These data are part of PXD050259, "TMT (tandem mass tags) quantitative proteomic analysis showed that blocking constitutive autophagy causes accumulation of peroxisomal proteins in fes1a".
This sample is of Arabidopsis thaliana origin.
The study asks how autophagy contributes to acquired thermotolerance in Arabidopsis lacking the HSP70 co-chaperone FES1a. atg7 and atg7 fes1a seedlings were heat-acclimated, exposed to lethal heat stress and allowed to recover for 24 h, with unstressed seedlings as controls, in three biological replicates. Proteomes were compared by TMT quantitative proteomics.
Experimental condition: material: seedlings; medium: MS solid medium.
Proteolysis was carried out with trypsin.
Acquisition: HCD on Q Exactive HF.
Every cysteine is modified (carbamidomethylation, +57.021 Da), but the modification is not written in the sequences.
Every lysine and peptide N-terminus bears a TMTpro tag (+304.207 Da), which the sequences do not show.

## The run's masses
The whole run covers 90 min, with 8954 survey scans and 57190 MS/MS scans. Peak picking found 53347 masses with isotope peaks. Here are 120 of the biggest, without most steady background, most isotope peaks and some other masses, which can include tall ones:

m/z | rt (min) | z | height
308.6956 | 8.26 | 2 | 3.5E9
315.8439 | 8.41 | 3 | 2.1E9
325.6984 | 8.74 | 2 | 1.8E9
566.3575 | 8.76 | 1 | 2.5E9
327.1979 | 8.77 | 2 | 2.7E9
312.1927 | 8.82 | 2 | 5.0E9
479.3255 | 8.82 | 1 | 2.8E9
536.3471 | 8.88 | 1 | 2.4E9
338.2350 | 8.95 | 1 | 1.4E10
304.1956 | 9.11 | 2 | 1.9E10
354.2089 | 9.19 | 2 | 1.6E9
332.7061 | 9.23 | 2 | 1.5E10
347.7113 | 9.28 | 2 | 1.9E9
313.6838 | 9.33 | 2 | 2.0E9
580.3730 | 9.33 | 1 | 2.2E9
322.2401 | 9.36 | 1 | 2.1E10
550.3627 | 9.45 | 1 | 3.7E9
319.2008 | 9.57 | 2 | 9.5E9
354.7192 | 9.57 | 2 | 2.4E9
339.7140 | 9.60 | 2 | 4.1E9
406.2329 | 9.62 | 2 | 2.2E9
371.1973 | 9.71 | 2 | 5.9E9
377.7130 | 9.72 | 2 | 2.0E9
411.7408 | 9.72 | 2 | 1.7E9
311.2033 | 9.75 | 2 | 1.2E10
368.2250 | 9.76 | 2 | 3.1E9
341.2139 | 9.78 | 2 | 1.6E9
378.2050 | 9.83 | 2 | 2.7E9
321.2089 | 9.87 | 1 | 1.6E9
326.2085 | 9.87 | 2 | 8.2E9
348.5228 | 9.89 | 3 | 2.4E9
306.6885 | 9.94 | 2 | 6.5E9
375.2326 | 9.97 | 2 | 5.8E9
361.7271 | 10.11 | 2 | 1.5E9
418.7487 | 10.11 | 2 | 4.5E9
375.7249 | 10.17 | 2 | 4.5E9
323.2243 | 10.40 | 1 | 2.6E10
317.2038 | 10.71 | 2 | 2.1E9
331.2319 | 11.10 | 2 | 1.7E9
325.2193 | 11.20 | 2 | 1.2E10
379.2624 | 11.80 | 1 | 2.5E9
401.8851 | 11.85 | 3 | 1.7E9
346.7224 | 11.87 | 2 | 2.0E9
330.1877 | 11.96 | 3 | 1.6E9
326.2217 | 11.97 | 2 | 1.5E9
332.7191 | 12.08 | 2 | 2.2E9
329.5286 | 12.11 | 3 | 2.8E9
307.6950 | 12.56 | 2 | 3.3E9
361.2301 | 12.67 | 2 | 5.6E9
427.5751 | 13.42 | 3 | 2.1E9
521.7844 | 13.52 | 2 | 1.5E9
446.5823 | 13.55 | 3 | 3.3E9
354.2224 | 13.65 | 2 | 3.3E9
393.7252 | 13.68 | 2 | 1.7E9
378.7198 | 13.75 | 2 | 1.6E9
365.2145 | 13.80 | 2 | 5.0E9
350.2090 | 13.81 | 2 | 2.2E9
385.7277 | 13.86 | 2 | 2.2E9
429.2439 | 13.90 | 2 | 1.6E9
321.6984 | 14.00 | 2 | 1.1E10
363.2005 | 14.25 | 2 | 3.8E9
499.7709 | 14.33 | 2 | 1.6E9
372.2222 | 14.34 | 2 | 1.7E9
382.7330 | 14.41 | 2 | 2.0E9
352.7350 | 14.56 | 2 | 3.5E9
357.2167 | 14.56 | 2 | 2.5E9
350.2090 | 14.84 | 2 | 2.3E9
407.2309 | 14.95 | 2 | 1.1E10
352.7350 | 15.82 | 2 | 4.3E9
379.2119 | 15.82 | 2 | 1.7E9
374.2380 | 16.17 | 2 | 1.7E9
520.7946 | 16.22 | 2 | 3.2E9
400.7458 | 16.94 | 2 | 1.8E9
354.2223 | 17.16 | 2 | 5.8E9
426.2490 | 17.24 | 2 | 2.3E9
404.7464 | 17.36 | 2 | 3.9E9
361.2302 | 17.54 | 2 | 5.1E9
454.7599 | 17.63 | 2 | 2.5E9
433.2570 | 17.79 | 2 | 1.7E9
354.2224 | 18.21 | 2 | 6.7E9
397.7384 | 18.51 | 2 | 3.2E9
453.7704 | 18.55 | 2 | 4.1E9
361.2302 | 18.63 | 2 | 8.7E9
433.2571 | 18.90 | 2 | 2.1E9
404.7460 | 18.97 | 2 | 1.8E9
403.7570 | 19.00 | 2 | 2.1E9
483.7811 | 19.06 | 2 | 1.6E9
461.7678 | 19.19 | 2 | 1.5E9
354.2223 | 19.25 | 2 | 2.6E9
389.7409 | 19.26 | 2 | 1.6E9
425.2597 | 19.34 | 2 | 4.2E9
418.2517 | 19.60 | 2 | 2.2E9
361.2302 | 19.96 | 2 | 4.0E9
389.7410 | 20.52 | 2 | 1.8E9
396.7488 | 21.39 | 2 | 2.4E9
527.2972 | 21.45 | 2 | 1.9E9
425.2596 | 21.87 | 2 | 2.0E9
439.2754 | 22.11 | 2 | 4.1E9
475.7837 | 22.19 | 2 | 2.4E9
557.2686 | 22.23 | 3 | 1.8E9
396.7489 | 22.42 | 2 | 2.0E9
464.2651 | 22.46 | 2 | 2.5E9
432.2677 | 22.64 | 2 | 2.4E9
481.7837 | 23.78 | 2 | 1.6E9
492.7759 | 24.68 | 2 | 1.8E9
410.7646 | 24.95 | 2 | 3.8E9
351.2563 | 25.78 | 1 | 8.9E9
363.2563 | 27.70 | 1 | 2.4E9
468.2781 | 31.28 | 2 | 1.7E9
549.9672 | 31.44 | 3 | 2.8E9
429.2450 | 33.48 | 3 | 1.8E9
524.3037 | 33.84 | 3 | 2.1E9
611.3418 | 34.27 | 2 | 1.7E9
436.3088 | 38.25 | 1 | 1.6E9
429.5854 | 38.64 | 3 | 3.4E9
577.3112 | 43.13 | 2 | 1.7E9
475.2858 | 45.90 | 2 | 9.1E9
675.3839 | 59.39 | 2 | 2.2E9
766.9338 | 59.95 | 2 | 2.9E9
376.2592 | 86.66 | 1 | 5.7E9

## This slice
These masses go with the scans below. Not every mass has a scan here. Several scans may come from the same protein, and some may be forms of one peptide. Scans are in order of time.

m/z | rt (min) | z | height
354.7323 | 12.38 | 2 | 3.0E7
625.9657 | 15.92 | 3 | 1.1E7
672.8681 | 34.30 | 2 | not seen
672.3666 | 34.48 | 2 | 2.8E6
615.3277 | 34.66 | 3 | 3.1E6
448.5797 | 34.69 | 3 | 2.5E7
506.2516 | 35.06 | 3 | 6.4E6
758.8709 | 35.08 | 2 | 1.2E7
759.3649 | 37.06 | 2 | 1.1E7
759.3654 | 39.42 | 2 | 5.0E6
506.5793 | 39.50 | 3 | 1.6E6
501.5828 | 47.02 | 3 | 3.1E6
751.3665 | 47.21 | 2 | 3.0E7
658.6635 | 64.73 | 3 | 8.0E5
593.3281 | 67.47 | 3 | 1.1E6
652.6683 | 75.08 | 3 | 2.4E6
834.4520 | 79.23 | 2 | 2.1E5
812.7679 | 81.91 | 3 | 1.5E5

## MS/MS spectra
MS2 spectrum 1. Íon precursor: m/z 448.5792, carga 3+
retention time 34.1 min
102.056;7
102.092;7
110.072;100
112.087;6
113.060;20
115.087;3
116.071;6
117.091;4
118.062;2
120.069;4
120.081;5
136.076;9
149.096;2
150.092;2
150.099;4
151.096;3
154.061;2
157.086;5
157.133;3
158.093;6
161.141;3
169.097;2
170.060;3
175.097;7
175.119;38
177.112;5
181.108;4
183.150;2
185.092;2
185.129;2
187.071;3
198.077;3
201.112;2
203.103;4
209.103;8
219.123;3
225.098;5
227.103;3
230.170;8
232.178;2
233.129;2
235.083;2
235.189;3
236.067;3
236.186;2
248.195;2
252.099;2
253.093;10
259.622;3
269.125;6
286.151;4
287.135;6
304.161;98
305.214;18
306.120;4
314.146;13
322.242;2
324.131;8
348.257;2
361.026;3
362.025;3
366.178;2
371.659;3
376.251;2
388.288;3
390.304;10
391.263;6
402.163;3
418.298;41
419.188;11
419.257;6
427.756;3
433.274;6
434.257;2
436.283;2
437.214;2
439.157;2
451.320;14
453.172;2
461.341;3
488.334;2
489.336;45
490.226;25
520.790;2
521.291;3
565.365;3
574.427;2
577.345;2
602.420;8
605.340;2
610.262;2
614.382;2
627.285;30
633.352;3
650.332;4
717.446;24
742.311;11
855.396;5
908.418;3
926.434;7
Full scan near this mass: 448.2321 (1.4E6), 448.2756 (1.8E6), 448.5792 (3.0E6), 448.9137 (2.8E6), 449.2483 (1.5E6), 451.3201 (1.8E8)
Identified fragments:
ion	m/z
imm E	102.056
imm H	110.072
imm R-NH3	112.087
internal-AL-CO	157.133
y1-NH3+	158.093
y1+	175.119
internal-HA-CO	181.108
internal-AL	185.129
internal-AD	187.071
internal-HA	209.103
internal-DH-CO	225.098
internal-DH	253.093
y2-H2O+	286.151
y2-NH3+	287.135
y2+	304.161
intact tag	305.214
y5++	314.146
internal-DHA	324.131
internal-LDH	366.178
y6++	371.659
a1+	390.304
y3-NH3+	402.163
b1+	418.298
y3+	419.188
b5++	427.756
internal-ALDH	437.214
internal-DHAD	439.157
internal-HADE	453.172
a2+	461.341
b2+	489.336
y4+	490.226
b7++	520.790
a3+	574.427
b3+	602.420
y5-NH3+	610.262
y5+	627.285
b4+	717.446
y6+	742.311
y7+	855.396
y8-H2O+	908.418
y8+	926.434
Suggested sequence: LALDHADER, probability 0.99
Source protein: Arginine--tRNA ligase, chloroplastic/mitochondrial (EMB1027, O23247)

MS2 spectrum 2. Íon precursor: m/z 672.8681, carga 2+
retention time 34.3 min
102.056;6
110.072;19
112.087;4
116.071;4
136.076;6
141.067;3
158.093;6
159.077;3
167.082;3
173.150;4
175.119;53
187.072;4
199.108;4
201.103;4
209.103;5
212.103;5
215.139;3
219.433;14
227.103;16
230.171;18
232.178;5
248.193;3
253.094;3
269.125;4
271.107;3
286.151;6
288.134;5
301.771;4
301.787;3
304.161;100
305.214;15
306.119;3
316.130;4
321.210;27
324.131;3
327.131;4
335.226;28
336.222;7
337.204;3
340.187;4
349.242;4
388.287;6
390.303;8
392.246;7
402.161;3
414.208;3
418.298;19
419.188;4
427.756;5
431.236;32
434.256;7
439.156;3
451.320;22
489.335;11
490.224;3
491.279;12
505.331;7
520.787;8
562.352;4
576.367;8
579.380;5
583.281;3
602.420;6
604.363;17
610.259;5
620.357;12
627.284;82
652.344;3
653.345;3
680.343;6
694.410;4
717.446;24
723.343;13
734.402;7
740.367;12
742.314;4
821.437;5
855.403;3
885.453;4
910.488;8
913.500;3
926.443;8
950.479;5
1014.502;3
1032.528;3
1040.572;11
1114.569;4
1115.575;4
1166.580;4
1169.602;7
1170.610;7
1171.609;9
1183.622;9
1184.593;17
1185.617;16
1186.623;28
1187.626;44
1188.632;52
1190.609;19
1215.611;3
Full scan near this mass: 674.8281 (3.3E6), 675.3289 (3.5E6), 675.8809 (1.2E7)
Identified fragments:
ion	m/z
imm E	102.056
imm H	110.072
imm R-NH3	112.087
y1-NH3+	158.093
y1+	175.119
y2-H2O+	286.151
y2+	304.161
intact tag	305.214
internal-DHA	324.131
a1+	390.303
y3-NH3+	402.161
b1+	418.298
y3+	419.188
b5++	427.756
internal-DHAD	439.156
b2+	489.335
y4+	490.224
b7++	520.787
b3+	602.420
y5-NH3+	610.259
y5+	627.284
b4+	717.446
y6+	742.314
y7+	855.403
b7+	1040.572
b8+	1169.602
b8+ M+1	1170.610
b8+ M+2	1171.609
Suggested sequence: LALDHADER selected as M+1, probability 0.99
Source protein: Arginine--tRNA ligase, chloroplastic/mitochondrial (EMB1027, O23247)

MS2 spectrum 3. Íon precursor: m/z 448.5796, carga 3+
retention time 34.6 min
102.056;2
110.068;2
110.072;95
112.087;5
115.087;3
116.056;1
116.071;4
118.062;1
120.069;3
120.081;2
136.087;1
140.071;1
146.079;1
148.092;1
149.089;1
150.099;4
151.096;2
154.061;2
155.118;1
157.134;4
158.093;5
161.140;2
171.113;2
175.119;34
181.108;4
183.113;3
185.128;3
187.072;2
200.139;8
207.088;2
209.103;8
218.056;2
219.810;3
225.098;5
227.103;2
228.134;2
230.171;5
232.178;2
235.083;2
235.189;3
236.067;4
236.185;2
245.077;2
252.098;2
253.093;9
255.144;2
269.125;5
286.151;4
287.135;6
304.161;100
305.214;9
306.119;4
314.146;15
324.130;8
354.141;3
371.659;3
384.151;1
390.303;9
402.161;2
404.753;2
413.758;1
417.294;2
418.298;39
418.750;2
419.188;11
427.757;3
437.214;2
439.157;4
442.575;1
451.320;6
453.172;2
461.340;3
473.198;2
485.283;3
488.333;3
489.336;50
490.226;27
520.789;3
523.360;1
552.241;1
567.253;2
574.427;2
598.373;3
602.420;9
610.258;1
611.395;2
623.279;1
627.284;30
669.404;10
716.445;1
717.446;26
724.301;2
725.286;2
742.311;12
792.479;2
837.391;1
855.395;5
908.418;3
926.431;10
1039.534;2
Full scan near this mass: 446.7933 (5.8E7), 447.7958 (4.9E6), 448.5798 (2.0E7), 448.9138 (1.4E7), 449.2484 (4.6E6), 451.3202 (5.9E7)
The same precursor as scan 1. Recurring here: that scan's y3+, y4+, y5+, y5++, y6+, y6++, y7+ and y8+.
Identified fragments:
ion	m/z
imm E	102.056
imm H	110.072
imm R-NH3	112.087
internal-AL-CO	157.134
y1-NH3+	158.093
y1+	175.119
internal-HA-CO	181.108
internal-AL	185.128
internal-AD	187.072
internal-HA	209.103
internal-DH-CO	225.098
internal-DE	245.077
internal-DH	253.093
y2-H2O+	286.151
y2-NH3+	287.135
y2+	304.161
intact tag	305.214
y5++	314.146
internal-DHA	324.130
y6++	371.659
a1+	390.303
y3-NH3+	402.161
b1+	418.298
b5-H2O++	418.750
y3+	419.188
b5++	427.757
internal-ALDH	437.214
internal-DHAD	439.157
p-H2O+++	442.575
internal-HADE	453.172
a2+	461.340
y4-NH3+	473.198
b2+	489.336
y4+	490.226
b7++	520.789
a3+	574.427
b3+	602.420
y5-NH3+	610.258
y5+	627.284
b4+	717.446
y6-H2O+	724.301
y6-NH3+	725.286
y6+	742.311
y7-H2O+	837.391
y7+	855.395
y8-H2O+	908.418
y8+	926.431
Suggested sequence: LALDHADER, probability 0.99
Source protein: Arginine--tRNA ligase, chloroplastic/mitochondrial (EMB1027, O23247)

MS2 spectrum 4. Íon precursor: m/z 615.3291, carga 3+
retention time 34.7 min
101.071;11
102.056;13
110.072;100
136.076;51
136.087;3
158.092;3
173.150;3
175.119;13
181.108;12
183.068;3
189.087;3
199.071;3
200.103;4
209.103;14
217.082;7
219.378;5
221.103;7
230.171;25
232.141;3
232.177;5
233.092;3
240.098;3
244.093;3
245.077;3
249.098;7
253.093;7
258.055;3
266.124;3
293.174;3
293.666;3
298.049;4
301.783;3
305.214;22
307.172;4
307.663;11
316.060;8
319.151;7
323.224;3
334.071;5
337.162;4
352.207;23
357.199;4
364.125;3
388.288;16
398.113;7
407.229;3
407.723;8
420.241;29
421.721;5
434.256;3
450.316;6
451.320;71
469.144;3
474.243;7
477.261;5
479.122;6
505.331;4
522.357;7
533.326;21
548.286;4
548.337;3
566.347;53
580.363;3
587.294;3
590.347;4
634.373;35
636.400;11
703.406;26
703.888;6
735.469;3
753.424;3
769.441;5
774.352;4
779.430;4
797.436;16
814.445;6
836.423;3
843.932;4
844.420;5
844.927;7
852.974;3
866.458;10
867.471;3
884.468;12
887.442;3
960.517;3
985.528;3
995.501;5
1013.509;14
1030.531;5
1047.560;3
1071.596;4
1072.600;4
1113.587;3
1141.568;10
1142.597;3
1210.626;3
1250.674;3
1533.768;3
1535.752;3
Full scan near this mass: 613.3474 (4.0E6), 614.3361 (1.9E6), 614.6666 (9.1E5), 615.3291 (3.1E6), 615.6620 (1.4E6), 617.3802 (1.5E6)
Identified fragments:
ion	m/z
imm Q	101.071
imm E	102.056
imm H	110.072
imm Y	136.076
internal-SE-CO	189.087
internal-SE-H2O	199.071
internal-SE	217.082
internal-HD	253.093
internal-QH	266.124
intact tag	305.214
y3++	352.207
y4-H2O++	407.229
y4-NH3++	407.723
b1+	420.241
y1+	451.320
a2+	505.331
b2+	533.326
y2-H2O+	548.337
y2+	566.347
b3+	634.373
y3+	703.406
a4+	769.441
b4-H2O+	779.430
b4+	797.436
y4-NH3+	814.445
b5-H2O+	866.458
b5+	884.468
b6-H2O+	995.501
b6+	1013.509
b7+	1141.568
Suggested sequence: DITYSEQHDK, probability 0.99
Source protein: Putative ATP-dependent RNA helicase (At2g28600, Q8RWX0)

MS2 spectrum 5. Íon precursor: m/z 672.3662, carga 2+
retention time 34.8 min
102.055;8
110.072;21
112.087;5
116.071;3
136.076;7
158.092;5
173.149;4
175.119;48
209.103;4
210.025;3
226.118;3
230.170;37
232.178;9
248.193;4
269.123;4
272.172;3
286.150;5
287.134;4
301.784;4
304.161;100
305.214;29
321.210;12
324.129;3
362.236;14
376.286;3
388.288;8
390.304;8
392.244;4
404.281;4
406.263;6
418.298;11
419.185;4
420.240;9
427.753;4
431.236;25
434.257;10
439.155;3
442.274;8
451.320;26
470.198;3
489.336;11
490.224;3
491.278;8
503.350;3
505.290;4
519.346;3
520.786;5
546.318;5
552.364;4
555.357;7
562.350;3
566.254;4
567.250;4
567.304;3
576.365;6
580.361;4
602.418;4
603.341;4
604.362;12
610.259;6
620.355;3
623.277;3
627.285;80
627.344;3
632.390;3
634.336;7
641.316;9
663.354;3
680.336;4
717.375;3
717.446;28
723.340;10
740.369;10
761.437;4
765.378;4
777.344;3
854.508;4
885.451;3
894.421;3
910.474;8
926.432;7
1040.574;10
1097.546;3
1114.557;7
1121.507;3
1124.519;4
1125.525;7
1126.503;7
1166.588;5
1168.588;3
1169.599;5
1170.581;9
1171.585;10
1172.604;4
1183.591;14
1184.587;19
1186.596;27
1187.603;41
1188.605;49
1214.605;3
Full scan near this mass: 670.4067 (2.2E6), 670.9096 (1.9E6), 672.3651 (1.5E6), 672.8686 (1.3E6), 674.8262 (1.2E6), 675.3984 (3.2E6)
The same neutral mass as scan 3, at another charge and at about the same time. Recurring here: scan 3's b5++, b7++, y1+, y2+, y3+, y4+, y5+ and y8+.
Identified fragments:
ion	m/z
imm E	102.055
imm H	110.072
imm R-NH3	112.087
y1-NH3+	158.092
y1+	175.119
y2-H2O+	286.150
y2-NH3+	287.134
y2+	304.161
intact tag	305.214
internal-DHA	324.129
a1+	390.304
b1+	418.298
y3+	419.185
b5++	427.753
internal-DHAD	439.155
b2+	489.336
y4+	490.224
b7++	520.786
b3+	602.418
y5-NH3+	610.259
y5+	627.285
p-H2O++	663.354
b4+	717.446
b5+	854.508
y8+	926.432
b7+	1040.574
b8+	1169.599
Suggested sequence: LALDHADER, probability 0.99
Source protein: Arginine--tRNA ligase, chloroplastic/mitochondrial (EMB1027, O23247)

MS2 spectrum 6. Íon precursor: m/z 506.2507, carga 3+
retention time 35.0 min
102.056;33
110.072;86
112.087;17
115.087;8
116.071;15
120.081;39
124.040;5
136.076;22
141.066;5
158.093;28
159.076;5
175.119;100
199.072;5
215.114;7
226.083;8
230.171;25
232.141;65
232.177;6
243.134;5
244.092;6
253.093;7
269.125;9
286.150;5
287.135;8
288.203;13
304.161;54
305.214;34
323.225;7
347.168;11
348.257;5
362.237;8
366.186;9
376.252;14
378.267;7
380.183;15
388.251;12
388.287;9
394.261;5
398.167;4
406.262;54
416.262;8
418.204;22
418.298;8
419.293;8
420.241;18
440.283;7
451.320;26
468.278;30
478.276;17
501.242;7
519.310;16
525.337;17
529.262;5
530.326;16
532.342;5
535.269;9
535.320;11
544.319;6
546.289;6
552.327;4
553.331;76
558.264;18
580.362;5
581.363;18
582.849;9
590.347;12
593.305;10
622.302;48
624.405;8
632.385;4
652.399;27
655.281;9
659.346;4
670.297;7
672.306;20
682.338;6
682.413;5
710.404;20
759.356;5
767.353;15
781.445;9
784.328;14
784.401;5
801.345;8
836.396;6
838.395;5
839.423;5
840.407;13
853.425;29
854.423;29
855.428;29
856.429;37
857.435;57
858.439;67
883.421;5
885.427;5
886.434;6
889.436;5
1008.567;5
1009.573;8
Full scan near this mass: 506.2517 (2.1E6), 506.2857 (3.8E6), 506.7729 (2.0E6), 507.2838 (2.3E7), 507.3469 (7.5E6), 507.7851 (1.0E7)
Identified fragments:
ion	m/z
imm E	102.056
imm R-NH3	112.087
imm F	120.081
y1-NH3+	158.093
y1+	175.119
y2-NH3+	215.114
y2+	232.141
internal-ADG	244.092
intact tag	305.214
y3+	347.168
a1+	378.267
b1+	406.262
y4+	418.204
y5-CH4SO+	501.242
a2+	525.337
b2-H2O+	535.320
b2+	553.331
y6-CH4SO+	558.264
a3+	624.405
b3+	652.399
y7-CH4SO+	672.306
b4+	781.445
y8-CH4SO+	801.345
Suggested sequence: TFVENGM[Oxidation]ADGR, probability 0.99
Source protein: Monodehydroascorbate reductase, chloroplastic/mitochondrial (MDAR5, P92947)

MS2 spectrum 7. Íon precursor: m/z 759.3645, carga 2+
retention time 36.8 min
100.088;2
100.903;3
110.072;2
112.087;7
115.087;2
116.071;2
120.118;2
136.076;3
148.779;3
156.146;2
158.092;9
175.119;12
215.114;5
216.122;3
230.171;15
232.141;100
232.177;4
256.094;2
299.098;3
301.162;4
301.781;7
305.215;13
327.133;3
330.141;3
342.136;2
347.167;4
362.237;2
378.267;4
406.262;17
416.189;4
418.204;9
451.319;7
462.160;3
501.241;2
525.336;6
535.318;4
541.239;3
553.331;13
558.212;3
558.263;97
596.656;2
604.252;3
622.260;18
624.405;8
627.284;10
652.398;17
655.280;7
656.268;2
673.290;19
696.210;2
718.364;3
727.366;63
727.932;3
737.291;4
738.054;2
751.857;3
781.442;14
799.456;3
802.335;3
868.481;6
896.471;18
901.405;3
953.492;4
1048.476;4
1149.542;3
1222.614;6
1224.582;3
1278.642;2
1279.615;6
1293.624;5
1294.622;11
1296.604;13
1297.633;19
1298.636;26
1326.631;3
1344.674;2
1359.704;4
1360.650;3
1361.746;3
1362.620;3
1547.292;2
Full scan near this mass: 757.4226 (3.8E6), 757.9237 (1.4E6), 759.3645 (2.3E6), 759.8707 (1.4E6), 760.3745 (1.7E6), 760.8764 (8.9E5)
Relative to scan 6, the neutral mass is about 0.98 Da heavier. The peaks in common include scan 6's b1+, b2+, b3+, b4+, y1+, y2+, y3+ and y4+.
Identified fragments:
ion	m/z
imm R-NH3	112.087
y1-NH3+	158.092
y1+	175.119
y2-NH3+	215.114
y2+	232.141
intact tag	305.215
y3-NH3+	330.141
y3+	347.167
a1+	378.267
b1+	406.262
y4+	418.204
y5-CH4SO+	501.241
a2+	525.336
b2-H2O+	535.318
b2+	553.331
y6-CH4SO+	558.263
y6-H2O+	604.252
y6+	622.260
a3+	624.405
b3+	652.398
y7-CH4SO+	673.290
p-CH4SO++	727.366
y7+	737.291
b4+	781.442
y8-CH4SO+	802.335
b5+	896.471
y9-CH4SO+	901.405
b6+	953.492
y10-CH4SO+	1048.476
b10-CH4SO+	1279.615
Suggested sequence: TFVEN[Deamidated]GM[Oxidation]ADGR, probability 0.99
Source protein: Monodehydroascorbate reductase, chloroplastic/mitochondrial (MDAR5, P92947)

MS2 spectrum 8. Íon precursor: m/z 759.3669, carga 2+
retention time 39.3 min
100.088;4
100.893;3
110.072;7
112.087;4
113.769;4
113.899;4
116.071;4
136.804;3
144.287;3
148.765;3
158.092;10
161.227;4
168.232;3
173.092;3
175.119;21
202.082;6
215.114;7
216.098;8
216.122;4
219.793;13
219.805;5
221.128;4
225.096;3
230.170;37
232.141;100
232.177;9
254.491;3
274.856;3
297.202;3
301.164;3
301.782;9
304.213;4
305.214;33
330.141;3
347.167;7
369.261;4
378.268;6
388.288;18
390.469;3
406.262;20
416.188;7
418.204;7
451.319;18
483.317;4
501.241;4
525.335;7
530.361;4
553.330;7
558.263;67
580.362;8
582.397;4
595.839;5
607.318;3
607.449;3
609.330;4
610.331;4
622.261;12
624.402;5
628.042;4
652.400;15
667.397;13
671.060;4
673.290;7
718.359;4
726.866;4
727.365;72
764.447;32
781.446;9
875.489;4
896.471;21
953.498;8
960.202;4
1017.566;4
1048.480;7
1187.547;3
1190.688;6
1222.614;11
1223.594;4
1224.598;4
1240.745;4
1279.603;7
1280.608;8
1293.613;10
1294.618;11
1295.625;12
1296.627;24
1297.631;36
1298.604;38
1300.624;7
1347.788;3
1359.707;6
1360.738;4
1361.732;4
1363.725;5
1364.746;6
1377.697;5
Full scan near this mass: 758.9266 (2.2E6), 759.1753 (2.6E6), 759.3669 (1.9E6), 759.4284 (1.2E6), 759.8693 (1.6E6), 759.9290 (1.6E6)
Same precursor as scan 7, but 2 min later. Recurring here: that scan's b4+, b5+, b6+, y1+, y2+, y3+, y4+ and y6+.
Identified fragments:
ion	m/z
imm R-NH3	112.087
y1-NH3+	158.092
y1+	175.119
y2-NH3+	215.114
y2+	232.141
intact tag	305.214
y3-NH3+	330.141
y3+	347.167
a1+	378.268
b1+	406.262
y4+	418.204
y5-CH4SO+	501.241
a2+	525.335
b2+	553.330
y6-CH4SO+	558.263
y6+	622.261
a3+	624.402
b3+	652.400
y7-CH4SO+	673.290
p-CH4SO++	727.365
b4+	781.446
b5+	896.471
b6+	953.498
Suggested sequence: TFVEN[Deamidated]GM[Oxidation]ADGR, probability 0.90
Source protein: Monodehydroascorbate reductase, chloroplastic/mitochondrial (MDAR5, P92947)

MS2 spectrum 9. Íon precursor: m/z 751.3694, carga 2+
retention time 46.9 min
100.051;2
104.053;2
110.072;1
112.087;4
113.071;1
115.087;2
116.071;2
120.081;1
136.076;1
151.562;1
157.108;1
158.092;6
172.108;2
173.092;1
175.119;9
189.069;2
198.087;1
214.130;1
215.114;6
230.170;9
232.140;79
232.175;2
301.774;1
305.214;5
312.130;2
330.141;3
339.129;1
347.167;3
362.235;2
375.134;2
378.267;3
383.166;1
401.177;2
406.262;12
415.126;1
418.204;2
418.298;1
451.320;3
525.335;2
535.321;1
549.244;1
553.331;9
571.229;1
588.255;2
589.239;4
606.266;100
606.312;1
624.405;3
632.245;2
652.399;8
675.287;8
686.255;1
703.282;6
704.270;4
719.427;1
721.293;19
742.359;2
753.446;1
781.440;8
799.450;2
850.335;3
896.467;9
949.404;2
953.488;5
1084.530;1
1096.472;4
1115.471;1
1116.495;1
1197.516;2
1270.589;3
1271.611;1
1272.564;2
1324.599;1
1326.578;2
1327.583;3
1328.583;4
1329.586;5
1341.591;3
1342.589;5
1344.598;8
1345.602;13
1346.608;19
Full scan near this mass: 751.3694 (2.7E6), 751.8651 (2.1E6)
Against scan 7, the neutral mass is about 15.99 Da lighter. The peaks in common include scan 7's b3+, b4+, b5+, b6+, y1+, y2+, y3+ and y4+. Moved by the same mass: that scan's y6+ to 606.266, y7+ to 721.293.
Identified fragments:
ion	m/z
imm M	104.053
imm R-NH3	112.087
imm F	120.081
y1-H2O+	157.108
y1-NH3+	158.092
y1+	175.119
internal-GM	189.069
y2-H2O+	214.130
y2-NH3+	215.114
y2+	232.140
intact tag	305.214
y3-NH3+	330.141
y3+	347.167
internal-N[Deamidated]GMA	375.134
a1+	378.267
y4-NH3+	401.177
b1+	406.262
y4+	418.204
a2+	525.335
b2-H2O+	535.321
y5+	549.244
b2+	553.331
y6-H2O+	588.255
y6-NH3+	589.239
y6+	606.266
a3+	624.405
b3+	652.399
y7-H2O+	703.282
y7-NH3+	704.270
y7+	721.293
p-H2O++	742.359
a4+	753.446
b4+	781.440
y8+	850.335
b5+	896.467
y9+	949.404
b6+	953.488
b7+	1084.530
y10+	1096.472
b9+	1270.589
Suggested sequence: TFVEN[Deamidated]GMADGR, probability 0.99
Source protein: Monodehydroascorbate reductase, chloroplastic/mitochondrial (MDAR5, P92947)

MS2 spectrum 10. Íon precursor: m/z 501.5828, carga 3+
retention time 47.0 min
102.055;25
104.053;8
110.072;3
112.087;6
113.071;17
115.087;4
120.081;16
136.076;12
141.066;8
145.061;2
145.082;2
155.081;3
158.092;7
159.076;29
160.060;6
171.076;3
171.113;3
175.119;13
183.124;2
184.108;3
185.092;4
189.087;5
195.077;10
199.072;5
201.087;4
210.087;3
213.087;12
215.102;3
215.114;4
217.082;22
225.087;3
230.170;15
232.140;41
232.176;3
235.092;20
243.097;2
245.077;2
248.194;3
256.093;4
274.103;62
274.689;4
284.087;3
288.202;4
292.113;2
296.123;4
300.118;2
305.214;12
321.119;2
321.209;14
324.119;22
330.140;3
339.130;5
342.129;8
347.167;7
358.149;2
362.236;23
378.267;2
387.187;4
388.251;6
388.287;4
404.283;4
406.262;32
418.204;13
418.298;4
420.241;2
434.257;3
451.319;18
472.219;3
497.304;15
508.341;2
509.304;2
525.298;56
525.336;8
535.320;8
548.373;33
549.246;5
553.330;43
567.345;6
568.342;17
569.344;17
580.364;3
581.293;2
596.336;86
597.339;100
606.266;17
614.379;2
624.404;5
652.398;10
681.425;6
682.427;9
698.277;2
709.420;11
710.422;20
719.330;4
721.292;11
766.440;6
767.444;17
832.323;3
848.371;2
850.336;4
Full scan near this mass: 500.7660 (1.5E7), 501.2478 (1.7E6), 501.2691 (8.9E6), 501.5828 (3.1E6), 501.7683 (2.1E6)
Identified fragments:
ion	m/z
imm E	102.055
imm M	104.053
imm R-NH3	112.087
imm F	120.081
y1-NH3+	158.092
y1+	175.119
y2-NH3+	215.114
y2+	232.140
intact tag	305.214
y3-NH3+	330.140
y3+	347.167
a1+	378.267
b1+	406.262
y4+	418.204
a2+	525.336
b2-H2O+	535.320
y5+	549.246
b2+	553.330
y6+	606.266
a3+	624.404
b3+	652.398
y7+	721.292
y8-H2O+	832.323
y8+	850.336
Suggested sequence: TFVEN[Deamidated]GMADGR selected as M+1, probability 0.90
Source protein: Monodehydroascorbate reductase, chloroplastic/mitochondrial (MDAR5, P92947)

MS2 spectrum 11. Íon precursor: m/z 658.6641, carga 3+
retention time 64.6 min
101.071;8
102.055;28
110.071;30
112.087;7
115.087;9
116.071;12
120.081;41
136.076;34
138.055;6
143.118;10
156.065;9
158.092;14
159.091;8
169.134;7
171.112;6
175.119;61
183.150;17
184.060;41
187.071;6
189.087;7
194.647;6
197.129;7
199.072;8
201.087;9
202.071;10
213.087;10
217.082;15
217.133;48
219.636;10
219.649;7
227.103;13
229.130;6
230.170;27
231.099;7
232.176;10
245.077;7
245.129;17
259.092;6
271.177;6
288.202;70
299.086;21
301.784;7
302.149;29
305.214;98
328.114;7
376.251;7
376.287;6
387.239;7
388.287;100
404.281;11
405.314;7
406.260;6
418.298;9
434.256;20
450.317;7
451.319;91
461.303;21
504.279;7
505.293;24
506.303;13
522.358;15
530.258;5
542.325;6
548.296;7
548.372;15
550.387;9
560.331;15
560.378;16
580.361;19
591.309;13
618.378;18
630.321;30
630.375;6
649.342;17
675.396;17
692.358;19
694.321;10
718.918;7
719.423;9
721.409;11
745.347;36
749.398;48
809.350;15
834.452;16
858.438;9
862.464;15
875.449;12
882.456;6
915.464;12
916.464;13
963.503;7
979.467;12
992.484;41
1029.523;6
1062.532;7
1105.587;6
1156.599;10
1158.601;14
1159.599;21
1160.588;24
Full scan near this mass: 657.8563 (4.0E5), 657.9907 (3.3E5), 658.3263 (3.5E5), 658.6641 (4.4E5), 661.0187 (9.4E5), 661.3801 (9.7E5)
Identified fragments:
ion	m/z
imm E	102.055
imm R-NH3	112.087
y1-NH3+	158.092
y1+	175.119
intact tag	305.214
a1+	406.260
b1+	434.256
y4+	504.279
b2+	505.293
y5+	591.309
b3+	618.378
y6+	692.358
b4+	719.423
b5+	834.452
y8+	862.464
b6+	963.503
Suggested sequence: EALTDEM[Oxidation]GLTSLTDR selected as M+2, probability 0.90
Source protein: ADP-ribosylation factor-like protein 8a (ARL8A, Q8VY57)

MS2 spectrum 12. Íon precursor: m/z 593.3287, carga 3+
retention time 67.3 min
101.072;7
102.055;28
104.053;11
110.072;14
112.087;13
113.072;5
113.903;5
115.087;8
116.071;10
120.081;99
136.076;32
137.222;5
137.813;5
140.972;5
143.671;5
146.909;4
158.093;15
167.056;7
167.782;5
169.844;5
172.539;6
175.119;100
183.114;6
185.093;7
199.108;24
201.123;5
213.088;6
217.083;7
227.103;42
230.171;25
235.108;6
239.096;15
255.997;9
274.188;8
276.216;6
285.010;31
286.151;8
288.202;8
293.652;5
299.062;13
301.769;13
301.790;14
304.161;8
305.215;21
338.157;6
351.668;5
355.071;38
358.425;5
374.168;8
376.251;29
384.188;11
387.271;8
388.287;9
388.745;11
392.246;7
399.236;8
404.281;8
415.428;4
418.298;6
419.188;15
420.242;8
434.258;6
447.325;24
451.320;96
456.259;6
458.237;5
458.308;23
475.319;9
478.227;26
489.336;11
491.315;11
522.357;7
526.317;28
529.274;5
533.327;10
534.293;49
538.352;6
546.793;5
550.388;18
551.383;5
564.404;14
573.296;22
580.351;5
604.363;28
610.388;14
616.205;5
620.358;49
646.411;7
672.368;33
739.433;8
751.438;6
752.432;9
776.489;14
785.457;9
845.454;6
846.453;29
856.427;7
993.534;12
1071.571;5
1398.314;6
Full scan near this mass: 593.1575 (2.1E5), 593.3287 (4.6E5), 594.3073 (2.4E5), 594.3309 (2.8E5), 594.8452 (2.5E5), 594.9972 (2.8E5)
Identified fragments:
ion	m/z
imm E	102.055
imm R-NH3	112.087
imm F	120.081
y1-NH3+	158.093
y1+	175.119
y2-H2O+	286.151
y2+	304.161
intact tag	305.215
y3-NH3+	384.188
b1+	392.246
b2+	491.315
y5+	573.296
b3+	620.358
y6+	672.368
y7+	785.457
b5+	846.453
Suggested sequence: SVEPEFIVATPER, probability 0.99
Source protein: Putative ATP-dependent RNA helicase (At2g28600, Q8RWX0)

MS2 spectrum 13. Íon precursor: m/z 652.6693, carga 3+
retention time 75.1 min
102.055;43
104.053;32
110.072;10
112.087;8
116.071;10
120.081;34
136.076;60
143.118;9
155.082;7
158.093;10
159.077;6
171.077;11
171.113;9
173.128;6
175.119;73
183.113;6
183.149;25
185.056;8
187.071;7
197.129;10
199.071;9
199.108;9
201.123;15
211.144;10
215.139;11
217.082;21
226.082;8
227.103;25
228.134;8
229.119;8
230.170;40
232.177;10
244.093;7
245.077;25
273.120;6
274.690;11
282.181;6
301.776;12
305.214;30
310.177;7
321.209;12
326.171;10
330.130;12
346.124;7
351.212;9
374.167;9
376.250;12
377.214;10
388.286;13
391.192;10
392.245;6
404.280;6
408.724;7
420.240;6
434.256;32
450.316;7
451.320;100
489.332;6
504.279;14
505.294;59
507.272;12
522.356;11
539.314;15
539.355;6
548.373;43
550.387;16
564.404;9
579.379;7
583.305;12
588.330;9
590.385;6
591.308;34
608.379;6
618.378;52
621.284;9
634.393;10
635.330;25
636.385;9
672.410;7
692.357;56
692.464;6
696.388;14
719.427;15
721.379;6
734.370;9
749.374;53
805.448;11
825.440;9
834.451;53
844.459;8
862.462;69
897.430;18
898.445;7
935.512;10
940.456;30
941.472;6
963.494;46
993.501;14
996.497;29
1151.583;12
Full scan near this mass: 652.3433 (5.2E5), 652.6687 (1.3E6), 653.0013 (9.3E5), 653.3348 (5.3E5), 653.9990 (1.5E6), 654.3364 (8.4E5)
Identified fragments:
ion	m/z
imm E	102.055
imm M	104.053
imm R-NH3	112.087
y1-NH3+	158.093
y1+	175.119
y2-NH3+	273.120
intact tag	305.214
internal-TDE	346.124
y3-NH3+	374.167
y3+	391.192
b1+	434.256
y4+	504.279
b2+	505.294
a3+	590.385
y5+	591.308
b3+	618.378
y6+	692.357
b4+	719.427
y7+	805.448
b5+	834.451
y8-H2O+	844.459
y8+	862.462
b6+	963.494
y9+	993.501
Suggested sequence: EALTDEMGLTSLTDR, probability 0.99
Source protein: ADP-ribosylation factor-like protein 8a (ARL8A, Q8VY57)

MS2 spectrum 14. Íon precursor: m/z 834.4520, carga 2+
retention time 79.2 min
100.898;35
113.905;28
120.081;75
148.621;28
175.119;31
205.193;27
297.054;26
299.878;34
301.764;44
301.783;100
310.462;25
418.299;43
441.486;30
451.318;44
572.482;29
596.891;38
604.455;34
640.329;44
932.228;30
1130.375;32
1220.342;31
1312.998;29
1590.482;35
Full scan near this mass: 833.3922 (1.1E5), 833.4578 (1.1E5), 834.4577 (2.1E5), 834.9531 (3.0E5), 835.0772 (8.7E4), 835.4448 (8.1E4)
Identified fragments: no ion series assigned
Suggested sequence: no confident match

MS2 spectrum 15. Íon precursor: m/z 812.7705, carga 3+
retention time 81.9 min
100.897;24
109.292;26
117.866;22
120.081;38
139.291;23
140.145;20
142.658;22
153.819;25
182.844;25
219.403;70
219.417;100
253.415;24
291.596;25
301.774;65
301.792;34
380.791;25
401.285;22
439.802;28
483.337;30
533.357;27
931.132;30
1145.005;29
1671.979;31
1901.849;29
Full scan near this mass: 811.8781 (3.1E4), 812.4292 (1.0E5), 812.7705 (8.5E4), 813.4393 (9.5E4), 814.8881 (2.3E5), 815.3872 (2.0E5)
Identified fragments: no ion series assigned
Suggested sequence: no confident match

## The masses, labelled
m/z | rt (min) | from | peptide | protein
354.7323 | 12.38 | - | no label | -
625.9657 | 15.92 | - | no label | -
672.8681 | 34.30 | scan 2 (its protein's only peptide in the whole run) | LALDHADER selected as M+1 | EMB1027 (rests on one peptide)
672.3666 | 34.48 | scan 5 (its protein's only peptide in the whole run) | LALDHADER | EMB1027 (rests on one peptide)
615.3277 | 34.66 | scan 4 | DITYSEQHDK | Putative ATP-dependent RNA helicase (Q8RWX0)
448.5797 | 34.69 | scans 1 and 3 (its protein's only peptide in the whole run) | LALDHADER | EMB1027 (rests on one peptide)
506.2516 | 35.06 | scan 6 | TFVENGM[Oxidation]ADGR | MDAR5
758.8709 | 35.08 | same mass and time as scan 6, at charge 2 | TFVENGM[Oxidation]ADGR | MDAR5
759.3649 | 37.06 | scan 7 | TFVEN[Deamidated]GM[Oxidation]ADGR | MDAR5
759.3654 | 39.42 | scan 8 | TFVEN[Deamidated]GM[Oxidation]ADGR | MDAR5
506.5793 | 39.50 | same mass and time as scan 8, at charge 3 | TFVEN[Deamidated]GM[Oxidation]ADGR | MDAR5
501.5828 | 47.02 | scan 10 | TFVEN[Deamidated]GMADGR selected as M+1 | MDAR5
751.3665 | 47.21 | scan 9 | TFVEN[Deamidated]GMADGR | MDAR5
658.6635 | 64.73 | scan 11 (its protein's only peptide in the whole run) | EALTDEM[Oxidation]GLTSLTDR selected as M+2 | ARL8A (rests on one peptide)
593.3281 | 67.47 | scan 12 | SVEPEFIVATPER | Putative ATP-dependent RNA helicase (Q8RWX0)
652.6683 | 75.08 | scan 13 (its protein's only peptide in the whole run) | EALTDEMGLTSLTDR | ARL8A (rests on one peptide)
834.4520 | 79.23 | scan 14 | no label | -
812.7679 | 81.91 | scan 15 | no label | -

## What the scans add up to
- Scans 4 and 12: 2 peptides of Putative ATP-dependent RNA helicase (At2g28600, Q8RWX0). These scans cover residues 144-153 and 264-276 of its 522 residues.